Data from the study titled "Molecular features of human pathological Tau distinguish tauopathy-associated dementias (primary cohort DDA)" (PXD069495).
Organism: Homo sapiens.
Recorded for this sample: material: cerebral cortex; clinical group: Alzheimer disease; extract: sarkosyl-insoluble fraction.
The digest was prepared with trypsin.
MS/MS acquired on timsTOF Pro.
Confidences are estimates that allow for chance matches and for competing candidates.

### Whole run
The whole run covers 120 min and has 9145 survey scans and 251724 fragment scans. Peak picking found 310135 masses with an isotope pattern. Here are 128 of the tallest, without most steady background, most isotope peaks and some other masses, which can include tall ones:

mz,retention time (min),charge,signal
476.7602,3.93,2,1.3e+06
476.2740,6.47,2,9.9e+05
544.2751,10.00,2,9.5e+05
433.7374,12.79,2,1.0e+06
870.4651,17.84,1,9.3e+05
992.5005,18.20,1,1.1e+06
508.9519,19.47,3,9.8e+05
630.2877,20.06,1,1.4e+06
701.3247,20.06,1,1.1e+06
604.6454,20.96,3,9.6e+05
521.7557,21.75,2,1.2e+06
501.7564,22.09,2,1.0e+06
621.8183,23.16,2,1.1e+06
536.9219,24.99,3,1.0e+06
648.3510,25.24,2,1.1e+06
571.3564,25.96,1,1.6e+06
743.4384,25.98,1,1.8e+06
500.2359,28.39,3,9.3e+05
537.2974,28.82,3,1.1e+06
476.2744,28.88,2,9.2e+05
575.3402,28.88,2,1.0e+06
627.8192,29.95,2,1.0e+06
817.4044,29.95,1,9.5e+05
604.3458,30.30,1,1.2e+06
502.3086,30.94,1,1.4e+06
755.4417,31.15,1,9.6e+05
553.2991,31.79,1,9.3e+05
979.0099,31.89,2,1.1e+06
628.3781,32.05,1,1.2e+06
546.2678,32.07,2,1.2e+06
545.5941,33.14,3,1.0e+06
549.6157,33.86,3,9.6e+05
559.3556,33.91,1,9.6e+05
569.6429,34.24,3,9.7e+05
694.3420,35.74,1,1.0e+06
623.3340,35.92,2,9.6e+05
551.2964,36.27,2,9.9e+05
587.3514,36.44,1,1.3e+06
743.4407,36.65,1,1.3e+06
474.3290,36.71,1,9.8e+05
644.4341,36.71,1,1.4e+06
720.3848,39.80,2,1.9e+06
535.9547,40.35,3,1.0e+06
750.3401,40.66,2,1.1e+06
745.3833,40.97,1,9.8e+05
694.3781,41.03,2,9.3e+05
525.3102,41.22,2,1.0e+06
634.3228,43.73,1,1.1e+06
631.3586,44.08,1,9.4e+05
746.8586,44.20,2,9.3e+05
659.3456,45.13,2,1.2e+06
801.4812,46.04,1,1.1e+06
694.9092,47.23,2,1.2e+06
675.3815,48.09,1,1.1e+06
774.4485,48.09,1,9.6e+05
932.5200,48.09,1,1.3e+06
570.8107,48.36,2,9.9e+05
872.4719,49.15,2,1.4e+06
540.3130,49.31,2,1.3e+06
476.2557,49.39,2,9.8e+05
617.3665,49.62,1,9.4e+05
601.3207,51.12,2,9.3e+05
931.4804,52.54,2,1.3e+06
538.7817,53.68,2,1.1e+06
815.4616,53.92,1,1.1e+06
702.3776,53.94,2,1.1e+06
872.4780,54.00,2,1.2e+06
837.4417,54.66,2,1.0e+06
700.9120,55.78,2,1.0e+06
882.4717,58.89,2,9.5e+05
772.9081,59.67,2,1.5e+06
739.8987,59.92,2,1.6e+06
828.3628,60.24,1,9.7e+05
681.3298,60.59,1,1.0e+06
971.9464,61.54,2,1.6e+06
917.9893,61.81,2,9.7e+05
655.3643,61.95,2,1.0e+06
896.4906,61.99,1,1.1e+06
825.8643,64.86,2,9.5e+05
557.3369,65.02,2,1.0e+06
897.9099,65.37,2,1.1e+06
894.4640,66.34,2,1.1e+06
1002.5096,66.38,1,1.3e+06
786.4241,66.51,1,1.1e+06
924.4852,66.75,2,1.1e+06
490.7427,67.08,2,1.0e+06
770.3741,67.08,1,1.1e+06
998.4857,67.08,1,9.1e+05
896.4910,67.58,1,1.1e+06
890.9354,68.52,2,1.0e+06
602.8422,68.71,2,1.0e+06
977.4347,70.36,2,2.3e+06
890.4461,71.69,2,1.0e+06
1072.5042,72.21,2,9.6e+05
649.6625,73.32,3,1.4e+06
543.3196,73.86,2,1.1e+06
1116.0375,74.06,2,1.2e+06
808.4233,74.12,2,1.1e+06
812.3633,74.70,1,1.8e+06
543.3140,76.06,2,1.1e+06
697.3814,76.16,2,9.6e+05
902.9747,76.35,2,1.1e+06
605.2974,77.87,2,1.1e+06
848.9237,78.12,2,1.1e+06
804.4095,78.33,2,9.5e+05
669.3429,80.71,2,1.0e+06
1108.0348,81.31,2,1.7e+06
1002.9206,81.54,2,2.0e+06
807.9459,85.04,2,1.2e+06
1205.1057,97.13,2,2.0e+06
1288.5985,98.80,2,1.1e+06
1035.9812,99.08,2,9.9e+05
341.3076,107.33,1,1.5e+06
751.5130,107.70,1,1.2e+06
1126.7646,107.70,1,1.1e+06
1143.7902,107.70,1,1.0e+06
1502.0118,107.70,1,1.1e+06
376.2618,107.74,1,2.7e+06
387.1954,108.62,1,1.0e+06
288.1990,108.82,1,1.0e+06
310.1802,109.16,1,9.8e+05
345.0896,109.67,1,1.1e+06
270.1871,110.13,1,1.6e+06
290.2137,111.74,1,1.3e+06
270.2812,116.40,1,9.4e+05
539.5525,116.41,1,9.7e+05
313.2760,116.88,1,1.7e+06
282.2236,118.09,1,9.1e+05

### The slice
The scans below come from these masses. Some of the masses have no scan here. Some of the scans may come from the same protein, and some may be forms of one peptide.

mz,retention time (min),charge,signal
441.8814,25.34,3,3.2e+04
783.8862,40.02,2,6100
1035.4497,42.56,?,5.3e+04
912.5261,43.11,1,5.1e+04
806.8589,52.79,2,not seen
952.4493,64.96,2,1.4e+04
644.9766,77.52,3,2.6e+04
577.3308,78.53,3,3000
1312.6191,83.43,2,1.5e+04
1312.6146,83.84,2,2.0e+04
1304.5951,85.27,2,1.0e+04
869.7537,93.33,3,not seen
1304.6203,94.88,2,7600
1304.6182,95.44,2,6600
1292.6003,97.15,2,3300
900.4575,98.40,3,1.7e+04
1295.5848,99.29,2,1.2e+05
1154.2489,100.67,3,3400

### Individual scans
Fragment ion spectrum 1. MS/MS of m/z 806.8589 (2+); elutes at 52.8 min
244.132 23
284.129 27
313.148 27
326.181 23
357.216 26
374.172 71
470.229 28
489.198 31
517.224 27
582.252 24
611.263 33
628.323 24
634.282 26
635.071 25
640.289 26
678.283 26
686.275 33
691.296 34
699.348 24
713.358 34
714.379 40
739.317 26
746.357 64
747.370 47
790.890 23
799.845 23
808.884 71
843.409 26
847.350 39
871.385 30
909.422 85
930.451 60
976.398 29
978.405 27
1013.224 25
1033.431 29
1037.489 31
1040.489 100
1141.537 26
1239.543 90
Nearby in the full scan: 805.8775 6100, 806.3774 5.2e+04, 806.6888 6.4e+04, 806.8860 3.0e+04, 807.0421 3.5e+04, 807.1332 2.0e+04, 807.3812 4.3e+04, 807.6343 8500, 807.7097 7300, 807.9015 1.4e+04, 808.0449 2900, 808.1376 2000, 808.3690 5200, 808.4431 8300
Match: HYGFQLYQSDPSGN 90%
From: Proteasome subunit alpha type-4 (PSMA4, P25789)
Assigned peaks: 374.172 y4, 489.198 y5, 746.357 b6, 909.422 b7, 1037.489 b8, 1239.543 b10, 686.275 y7-18, 611.263 b10-18^2+

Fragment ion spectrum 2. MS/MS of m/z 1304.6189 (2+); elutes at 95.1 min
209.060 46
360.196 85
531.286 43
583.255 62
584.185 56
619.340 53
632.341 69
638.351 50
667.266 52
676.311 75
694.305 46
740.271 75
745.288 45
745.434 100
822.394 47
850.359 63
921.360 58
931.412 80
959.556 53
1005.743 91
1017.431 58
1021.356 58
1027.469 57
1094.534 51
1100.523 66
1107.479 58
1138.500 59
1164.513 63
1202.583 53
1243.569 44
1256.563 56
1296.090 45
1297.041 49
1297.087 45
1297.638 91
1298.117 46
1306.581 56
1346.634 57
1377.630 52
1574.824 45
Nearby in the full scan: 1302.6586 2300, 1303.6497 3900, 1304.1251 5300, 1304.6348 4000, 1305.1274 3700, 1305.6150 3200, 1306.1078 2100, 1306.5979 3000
Match: LNEDMAC(pam)SVAGITSDAN(deam)VLTNELR 35%; else LN(deam)EDMAC(pam)SVAGITSDANVLTNELR 10%
From: Proteasome subunit alpha type-4 (PSMA4, P25789), if the peptide is right
Assigned peaks, taking the likeliest candidate: 531.286 y4, 632.341 y5, 745.434 y6, 1574.824 y15, 1296.090 prec-17^2+

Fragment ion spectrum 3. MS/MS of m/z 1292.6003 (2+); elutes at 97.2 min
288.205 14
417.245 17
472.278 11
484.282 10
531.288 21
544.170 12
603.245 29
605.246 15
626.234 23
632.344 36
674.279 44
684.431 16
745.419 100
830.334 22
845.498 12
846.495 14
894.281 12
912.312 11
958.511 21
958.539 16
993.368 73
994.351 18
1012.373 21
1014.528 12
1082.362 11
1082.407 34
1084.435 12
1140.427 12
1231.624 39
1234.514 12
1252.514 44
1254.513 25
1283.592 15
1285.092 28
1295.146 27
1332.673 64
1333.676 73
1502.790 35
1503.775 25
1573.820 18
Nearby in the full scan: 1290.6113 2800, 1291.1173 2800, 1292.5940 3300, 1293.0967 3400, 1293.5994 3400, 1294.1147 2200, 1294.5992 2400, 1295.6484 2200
Match: LNEDMAC(triox)SVAGITSDANVLTNELR 85%
From: Proteasome subunit alpha type-4 (PSMA4, P25789)
Assigned peaks: 288.205 y2, 417.245 y3, 531.288 y4, 632.344 y5, 745.419 y6, 958.539 y8, 1231.624 y11, 1332.673 y12, 1502.790 y14, 1573.820 y15, 603.245 b5, 674.279 b6, 912.312 b8, 1082.407 b10, 1252.514 b12, 894.281 b8-18, 993.368 b9-18, 994.351 b9-17, 1234.514 b12-18, 1283.592 prec-18^2+, 1333.676 y12 isotope

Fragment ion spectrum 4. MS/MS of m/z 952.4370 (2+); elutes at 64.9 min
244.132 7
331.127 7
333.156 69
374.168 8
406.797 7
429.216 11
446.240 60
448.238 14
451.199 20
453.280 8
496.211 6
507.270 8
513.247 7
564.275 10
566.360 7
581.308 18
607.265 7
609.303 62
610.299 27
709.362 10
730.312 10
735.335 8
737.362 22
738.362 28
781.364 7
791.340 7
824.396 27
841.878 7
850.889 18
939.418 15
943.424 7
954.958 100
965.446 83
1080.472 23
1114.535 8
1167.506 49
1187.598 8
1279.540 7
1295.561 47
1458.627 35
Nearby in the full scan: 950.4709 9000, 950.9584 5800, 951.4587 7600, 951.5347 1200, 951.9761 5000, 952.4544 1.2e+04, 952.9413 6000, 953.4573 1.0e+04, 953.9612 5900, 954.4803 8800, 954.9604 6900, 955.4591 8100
Match: GFQLYQSDPSGNYGGWK 99%
From: Proteasome subunit alpha type-4 (PSMA4, P25789)
Assigned peaks: 610.299 y5, 781.364 y7, 965.446 y9, 1080.472 y10, 1167.506 y11, 1295.561 y12, 1458.627 y13, 333.156 b3, 446.240 b4, 609.303 b5, 737.362 b6, 824.396 b7, 939.418 b8, 841.878 y15-17^2+, 429.216 b4-17, 581.308 a5, 709.362 a6, 943.424 prec-18^2+, 331.127 int QSD

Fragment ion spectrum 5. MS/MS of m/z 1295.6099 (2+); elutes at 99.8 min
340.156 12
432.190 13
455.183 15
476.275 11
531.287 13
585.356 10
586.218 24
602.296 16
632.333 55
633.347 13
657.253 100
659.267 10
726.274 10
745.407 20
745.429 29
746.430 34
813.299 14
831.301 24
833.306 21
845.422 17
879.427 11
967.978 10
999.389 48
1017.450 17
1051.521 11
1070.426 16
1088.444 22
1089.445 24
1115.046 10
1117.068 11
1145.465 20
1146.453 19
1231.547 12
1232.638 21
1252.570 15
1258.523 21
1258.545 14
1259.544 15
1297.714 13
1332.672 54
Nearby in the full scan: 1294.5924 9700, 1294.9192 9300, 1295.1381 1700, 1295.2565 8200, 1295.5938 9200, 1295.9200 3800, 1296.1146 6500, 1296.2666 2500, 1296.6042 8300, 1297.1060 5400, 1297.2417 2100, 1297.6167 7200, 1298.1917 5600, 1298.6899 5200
Match: LN(-nh3)EDMAC(pam)SVAGITSDANVLTNELR 40%
From: Proteasome subunit alpha type-4 (PSMA4, P25789), if the peptide is right
Assigned peaks: 531.287 y4, 632.333 y5, 745.429 y6, 1332.672 y12, 340.156 b3, 455.183 b4, 586.218 b5, 657.253 b6, 831.301 b7, 1088.444 b10, 1145.465 b11, 1258.545 b12, 813.299 b7-18, 999.389 b9-18, 1070.426 b10-18, 432.190 int AC(pam)SV, 1089.445 b10 isotope, 1259.544 b12 isotope

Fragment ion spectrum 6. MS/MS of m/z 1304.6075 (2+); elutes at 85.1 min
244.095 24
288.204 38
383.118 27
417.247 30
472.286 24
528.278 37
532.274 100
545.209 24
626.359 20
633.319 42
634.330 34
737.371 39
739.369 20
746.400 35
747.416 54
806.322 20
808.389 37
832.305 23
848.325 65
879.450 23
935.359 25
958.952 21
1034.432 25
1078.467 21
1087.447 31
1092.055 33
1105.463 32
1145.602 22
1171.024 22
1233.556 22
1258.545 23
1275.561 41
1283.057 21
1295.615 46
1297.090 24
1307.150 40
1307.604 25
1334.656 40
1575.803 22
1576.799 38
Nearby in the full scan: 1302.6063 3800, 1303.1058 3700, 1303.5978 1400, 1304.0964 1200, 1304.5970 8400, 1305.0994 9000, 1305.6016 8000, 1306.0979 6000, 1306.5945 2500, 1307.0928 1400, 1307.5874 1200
Match: LNEDMAC(pam)SVAGITSDANVLTNELR(cit) 75%; else LNEDMAC(pam)SVAGITSDANVLTN(deam)ELR 15%
From: Proteasome subunit alpha type-4 (PSMA4, P25789)
Assigned peaks, taking the likeliest candidate: 532.274 y4, 633.319 y5, 746.400 y6, 1145.602 y10, 848.325 b7, 935.359 b8, 1034.432 b9, 1105.463 b10, 1275.561 b12, 1087.447 b10-18, 1258.545 b12-17, 1295.615 prec-18^2+

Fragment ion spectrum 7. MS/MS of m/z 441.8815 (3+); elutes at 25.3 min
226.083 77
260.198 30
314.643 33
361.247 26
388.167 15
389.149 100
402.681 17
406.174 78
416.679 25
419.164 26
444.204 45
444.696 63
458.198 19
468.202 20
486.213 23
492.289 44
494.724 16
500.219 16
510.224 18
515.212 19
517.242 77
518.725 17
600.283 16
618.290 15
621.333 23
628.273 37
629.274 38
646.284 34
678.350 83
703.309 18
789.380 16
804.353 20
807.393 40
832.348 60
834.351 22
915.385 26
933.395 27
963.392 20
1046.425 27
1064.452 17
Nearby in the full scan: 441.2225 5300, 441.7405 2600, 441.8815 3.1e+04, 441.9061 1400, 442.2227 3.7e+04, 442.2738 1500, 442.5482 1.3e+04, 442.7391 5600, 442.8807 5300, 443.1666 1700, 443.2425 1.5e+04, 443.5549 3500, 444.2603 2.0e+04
Match: QD(-h2o)YKEGEMTLK 85%
From: Proteasome subunit alpha type-4 (PSMA4, P25789)
Assigned peaks: 260.198 y2, 361.247 y3, 492.289 y4, 621.333 y5, 678.350 y6, 807.393 y7, 226.083 b2, 389.149 b3, 517.242 b4, 646.284 b5, 703.309 b6, 832.348 b7, 416.679 b7^2+, 963.392 b8, 1064.452 b9, 789.380 y7-18, 500.219 b4-17, 628.273 b5-18, 314.643 b5-18^2+, 1046.425 b9-18, 618.290 a5, 804.353 a7, 419.164 int GEMT

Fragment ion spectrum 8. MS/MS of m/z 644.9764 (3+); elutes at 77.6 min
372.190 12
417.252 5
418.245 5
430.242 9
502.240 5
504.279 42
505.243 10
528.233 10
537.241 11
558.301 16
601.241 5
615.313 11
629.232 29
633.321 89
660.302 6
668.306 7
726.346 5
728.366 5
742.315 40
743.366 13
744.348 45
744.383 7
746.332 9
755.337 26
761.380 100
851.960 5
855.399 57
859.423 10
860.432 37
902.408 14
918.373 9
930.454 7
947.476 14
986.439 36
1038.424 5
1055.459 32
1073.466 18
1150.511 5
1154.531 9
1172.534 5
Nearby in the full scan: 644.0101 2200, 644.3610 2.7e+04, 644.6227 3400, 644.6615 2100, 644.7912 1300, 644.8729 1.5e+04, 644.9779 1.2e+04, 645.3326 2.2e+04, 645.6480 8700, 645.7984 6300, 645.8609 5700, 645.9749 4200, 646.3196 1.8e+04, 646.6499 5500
Match: GDPQVYEELFSYSC(pam)PK 90%
From: Eukaryotic translation initiation factor 3 subunit L (EIF3L, Q9Y262)
Assigned peaks: 505.243 y4, 668.306 y5, 755.337 y6, 902.408 y7, 660.302 b6, 918.373 b8

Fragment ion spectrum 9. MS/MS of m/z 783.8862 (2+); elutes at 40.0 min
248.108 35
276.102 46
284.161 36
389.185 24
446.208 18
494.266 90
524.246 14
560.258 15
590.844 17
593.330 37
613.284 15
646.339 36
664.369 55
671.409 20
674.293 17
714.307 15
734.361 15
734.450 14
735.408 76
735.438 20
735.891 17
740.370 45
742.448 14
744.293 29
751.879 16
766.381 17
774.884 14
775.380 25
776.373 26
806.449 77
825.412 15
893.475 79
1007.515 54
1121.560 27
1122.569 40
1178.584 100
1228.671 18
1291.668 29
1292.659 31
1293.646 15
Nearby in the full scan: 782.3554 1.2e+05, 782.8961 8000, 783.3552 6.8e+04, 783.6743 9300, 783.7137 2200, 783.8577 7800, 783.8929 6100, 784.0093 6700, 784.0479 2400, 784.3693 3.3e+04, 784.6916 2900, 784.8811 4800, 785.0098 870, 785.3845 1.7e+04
Match: TC(pam)IGNNSAAAVSM(ox)LK 99%
From: Proteasome subunit alpha type-4 (PSMA4, P25789)
Assigned peaks: 494.266 y4, 593.330 y5, 664.369 y6, 735.408 y7, 806.449 y8, 893.475 y9, 1007.515 y10, 1121.560 y11, 1178.584 y12, 1291.668 y13, 646.339 y13^2+, 276.102 b2, 389.185 b3, 446.208 b4, 560.258 b5, 674.293 b6, 671.409 y7-64, 742.448 y8-64, 744.293 b7-17, 248.108 a2, 774.884 prec-18^2+, 775.380 prec-17^2+

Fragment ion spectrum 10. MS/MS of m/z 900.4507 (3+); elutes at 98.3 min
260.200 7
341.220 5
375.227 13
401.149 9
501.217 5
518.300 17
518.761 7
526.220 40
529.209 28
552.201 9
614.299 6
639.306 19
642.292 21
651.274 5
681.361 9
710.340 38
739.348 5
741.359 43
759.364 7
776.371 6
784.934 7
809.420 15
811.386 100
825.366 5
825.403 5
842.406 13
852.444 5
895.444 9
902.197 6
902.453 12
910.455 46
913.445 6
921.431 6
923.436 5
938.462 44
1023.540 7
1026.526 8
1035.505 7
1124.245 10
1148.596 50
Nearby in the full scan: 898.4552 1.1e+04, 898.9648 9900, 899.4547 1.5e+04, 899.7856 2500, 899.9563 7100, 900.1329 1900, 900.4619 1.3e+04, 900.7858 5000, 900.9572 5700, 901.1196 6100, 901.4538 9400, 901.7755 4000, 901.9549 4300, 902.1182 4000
Match: YLLQYQEPIPC(pam)EQLVTALC(triox)DIK 90%
From: Proteasome subunit alpha type-4 (PSMA4, P25789)
Assigned peaks: 260.200 y2, 375.227 y3, 526.220 y4, 639.306 y5, 710.340 y6, 811.386 y7, 910.455 y8, 1023.540 y9, 776.371 y13^2+, 518.300 b4, 681.361 b5, 809.420 b6, 938.462 b7, 1035.505 b8, 1148.596 b9, 921.431 b7-17, 341.220 int QLV, 401.149 int PC(pam)E, 529.209 int PC(pam)EQ, 642.292 int PC(pam)EQL, 739.348 int PIPC(pam)EQ, 741.359 int PC(pam)EQLV

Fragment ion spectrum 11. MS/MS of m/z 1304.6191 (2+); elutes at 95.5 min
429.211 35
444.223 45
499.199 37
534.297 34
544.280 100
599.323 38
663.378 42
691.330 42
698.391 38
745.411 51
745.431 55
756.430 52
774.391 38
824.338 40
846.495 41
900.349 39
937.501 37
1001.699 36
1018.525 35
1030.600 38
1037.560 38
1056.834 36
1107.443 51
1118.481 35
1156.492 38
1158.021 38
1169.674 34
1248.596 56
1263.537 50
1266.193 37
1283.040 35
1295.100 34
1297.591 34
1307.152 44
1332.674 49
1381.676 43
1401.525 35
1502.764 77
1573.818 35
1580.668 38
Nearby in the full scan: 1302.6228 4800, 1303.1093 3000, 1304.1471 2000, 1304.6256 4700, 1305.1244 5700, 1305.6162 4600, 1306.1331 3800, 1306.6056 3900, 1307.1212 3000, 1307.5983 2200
Match: LN(deam)EDMAC(pam)SVAGITSDANVLTNELR 40%; else LNEDMAC(pam)SVAGITSDANVLTNELR at M+1 10%
From: Proteasome subunit alpha type-4 (PSMA4, P25789), if the peptide is right
Assigned peaks, taking the likeliest candidate: 745.411 y6, 1332.674 y12, 1502.764 y14, 1573.818 y15

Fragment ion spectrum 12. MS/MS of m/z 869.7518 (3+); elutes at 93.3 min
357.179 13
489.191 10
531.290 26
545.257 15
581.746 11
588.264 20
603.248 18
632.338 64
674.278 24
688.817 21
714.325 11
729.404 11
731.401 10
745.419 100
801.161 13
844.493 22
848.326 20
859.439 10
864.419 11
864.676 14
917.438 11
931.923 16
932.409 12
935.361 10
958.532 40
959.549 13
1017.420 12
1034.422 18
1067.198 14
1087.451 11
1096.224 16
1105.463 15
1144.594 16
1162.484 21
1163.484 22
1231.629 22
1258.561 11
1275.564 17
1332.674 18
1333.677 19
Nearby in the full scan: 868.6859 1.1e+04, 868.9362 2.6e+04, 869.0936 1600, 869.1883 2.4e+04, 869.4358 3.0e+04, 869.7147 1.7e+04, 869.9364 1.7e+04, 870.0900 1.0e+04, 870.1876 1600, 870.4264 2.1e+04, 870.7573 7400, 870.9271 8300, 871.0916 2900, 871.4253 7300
Compared with scan 3, this peptide measures about 23.05 Da heavier. Recurring here: scan 3's b5, b6, y4, y5, y6, y8, y11 and y12. Moved by the same mass: that scan's b8 to 935.361, b10 to 1105.463, b12 to 1275.564.
Match: LNEDMAC(pam)SVAGITSDANVLTNELR 99%
From: Proteasome subunit alpha type-4 (PSMA4, P25789)
Assigned peaks: 531.290 y4, 632.338 y5, 745.419 y6, 844.493 y7, 958.532 y8, 1144.594 y10, 1231.629 y11, 1332.674 y12, 357.179 b3, 603.248 b5, 674.278 b6, 848.326 b7, 935.361 b8, 1034.422 b9, 1105.463 b10, 1162.484 b11, 1275.564 b12, 1087.451 b10-18, 1258.561 b12-17, 1163.484 b11 isotope, 1333.677 y12 isotope

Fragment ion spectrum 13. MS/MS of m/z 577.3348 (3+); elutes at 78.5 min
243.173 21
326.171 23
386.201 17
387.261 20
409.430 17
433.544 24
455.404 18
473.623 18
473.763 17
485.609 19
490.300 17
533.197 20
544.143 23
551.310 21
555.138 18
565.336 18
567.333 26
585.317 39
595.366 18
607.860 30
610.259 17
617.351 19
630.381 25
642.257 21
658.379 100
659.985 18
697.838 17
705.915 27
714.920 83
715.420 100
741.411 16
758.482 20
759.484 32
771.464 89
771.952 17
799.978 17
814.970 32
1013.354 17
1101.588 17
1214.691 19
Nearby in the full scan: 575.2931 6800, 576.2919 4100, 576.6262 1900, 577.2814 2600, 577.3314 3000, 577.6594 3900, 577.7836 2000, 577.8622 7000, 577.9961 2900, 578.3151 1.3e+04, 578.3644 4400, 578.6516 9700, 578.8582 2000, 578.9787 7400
Match: TSLLTLEDVKQELIK 99%
From: ATP-dependent RNA helicase DHX29 (DHX29, Q7Z478)
Assigned peaks: 630.381 y5, 758.482 y6, 551.310 y9^2+, 1214.691 y10, 607.860 y10^2+, 658.379 y11^2+, 714.920 y12^2+, 771.464 y13^2+, 814.970 y14^2+, 243.173 y2-17, 705.915 y12-18^2+, 715.420 y12^2+ isotope

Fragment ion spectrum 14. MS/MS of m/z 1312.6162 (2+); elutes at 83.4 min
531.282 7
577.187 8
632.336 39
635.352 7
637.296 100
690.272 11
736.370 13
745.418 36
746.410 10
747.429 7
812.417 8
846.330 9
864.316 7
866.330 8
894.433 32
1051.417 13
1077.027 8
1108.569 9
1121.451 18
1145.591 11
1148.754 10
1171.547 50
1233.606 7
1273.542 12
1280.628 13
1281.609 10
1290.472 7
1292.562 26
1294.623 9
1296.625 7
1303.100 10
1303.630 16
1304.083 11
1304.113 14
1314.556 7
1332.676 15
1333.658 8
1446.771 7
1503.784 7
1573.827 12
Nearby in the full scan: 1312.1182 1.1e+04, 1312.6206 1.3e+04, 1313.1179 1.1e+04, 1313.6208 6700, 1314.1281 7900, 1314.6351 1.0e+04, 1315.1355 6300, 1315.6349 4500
Match: LNEDM(ox)AC(pam)SVAGITSDANVLTNELR at M+1 40%; else LNEDM(ox)AC(pam)SVAGITSDAN(deam)VLTNELR 15%; else LN(deam)EDM(ox)AC(pam)SVAGITSDANVLTNELR 5%
From: Proteasome subunit alpha type-4 (PSMA4, P25789), if the peptide is right
Assigned peaks, taking the likeliest candidate: 531.282 y4, 632.336 y5, 745.418 y6, 1332.676 y12, 1573.827 y15, 690.272 b6, 864.316 b7, 1121.451 b10, 1273.542 b12-18, 1303.100 prec-18^2+

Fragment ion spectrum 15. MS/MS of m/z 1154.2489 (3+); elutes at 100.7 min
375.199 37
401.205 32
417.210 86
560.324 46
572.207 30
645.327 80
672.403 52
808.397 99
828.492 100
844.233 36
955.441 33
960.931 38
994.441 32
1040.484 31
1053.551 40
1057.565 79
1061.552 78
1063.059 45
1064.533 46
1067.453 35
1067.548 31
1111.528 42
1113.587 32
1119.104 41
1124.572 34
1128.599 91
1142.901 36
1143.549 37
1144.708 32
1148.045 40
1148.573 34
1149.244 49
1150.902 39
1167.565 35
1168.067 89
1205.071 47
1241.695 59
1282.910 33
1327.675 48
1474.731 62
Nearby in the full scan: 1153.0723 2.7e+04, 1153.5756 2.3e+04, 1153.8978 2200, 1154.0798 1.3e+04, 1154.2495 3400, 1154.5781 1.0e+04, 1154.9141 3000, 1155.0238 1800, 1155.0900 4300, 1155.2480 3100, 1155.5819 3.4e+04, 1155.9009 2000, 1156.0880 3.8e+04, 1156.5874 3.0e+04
Match: none found

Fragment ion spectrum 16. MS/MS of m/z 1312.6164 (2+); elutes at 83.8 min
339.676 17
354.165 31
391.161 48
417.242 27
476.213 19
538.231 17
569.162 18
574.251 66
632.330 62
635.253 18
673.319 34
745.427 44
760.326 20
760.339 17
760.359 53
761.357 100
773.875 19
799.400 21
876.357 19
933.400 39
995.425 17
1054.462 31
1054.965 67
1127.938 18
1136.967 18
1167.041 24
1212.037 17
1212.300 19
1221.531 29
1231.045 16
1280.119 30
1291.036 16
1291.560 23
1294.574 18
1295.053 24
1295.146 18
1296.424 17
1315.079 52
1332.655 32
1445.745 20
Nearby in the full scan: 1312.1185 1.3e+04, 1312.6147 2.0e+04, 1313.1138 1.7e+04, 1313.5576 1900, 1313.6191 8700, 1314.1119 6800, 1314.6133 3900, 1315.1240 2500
Match: LN(deam)EDM(ox)AC(pam)SVAGITSDANVLTNELR 35%; else LNEDM(ox)AC(pam)SVAGITSDANVLTNELR at M+1 20%
From: Proteasome subunit alpha type-4 (PSMA4, P25789), if the peptide is right
Assigned peaks, taking the likeliest candidate: 417.242 y3, 632.330 y5, 1332.655 y12, 1445.745 y13

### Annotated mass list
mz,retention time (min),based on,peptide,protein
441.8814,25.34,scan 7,QD(-h2o)YKEGEMTLK,PSMA4
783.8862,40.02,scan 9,TC(pam)IGNNSAAAVSM(ox)LK,PSMA4
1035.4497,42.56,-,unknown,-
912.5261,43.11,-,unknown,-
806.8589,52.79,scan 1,HYGFQLYQSDPSGN,PSMA4
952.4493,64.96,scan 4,GFQLYQSDPSGNYGGWK,PSMA4
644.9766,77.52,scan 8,GDPQVYEELFSYSC(pam)PK,EIF3L
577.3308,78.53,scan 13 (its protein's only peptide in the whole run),TSLLTLEDVKQELIK,DHX29 (rests on one peptide)
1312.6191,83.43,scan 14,LNEDM(ox)AC(pam)SVAGITSDANVLTNELR at M+1 (only a guess),"PSMA4, if the peptide is right"
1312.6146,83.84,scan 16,LN(deam)EDM(ox)AC(pam)SVAGITSDANVLTNELR (only a guess),"PSMA4, if the peptide is right"
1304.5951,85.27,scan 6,LNEDMAC(pam)SVAGITSDANVLTNELR(cit) (site uncertain),PSMA4
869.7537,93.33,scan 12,LNEDMAC(pam)SVAGITSDANVLTNELR,PSMA4
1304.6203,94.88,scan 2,LNEDMAC(pam)SVAGITSDAN(deam)VLTNELR (only a guess),"PSMA4, if the peptide is right"
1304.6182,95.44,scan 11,LN(deam)EDMAC(pam)SVAGITSDANVLTNELR (only a guess),"PSMA4, if the peptide is right"
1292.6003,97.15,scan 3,LNEDMAC(triox)SVAGITSDANVLTNELR,PSMA4
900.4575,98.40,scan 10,YLLQYQEPIPC(pam)EQLVTALC(triox)DIK,PSMA4
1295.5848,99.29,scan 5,LN(-nh3)EDMAC(pam)SVAGITSDANVLTNELR (only a guess),"PSMA4, if the peptide is right"
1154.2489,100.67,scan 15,unknown,-

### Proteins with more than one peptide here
- Scans 1, 3, 4, 6, 7, 9, 10 and 12: 6 peptides of Proteasome subunit alpha type-4 (PSMA4, P25789). These scans cover residues 68-91, 97-118, 142-160 and 162-187 of its 261 residues. Scans 2, 5, 11, 14 and 16 may belong here too.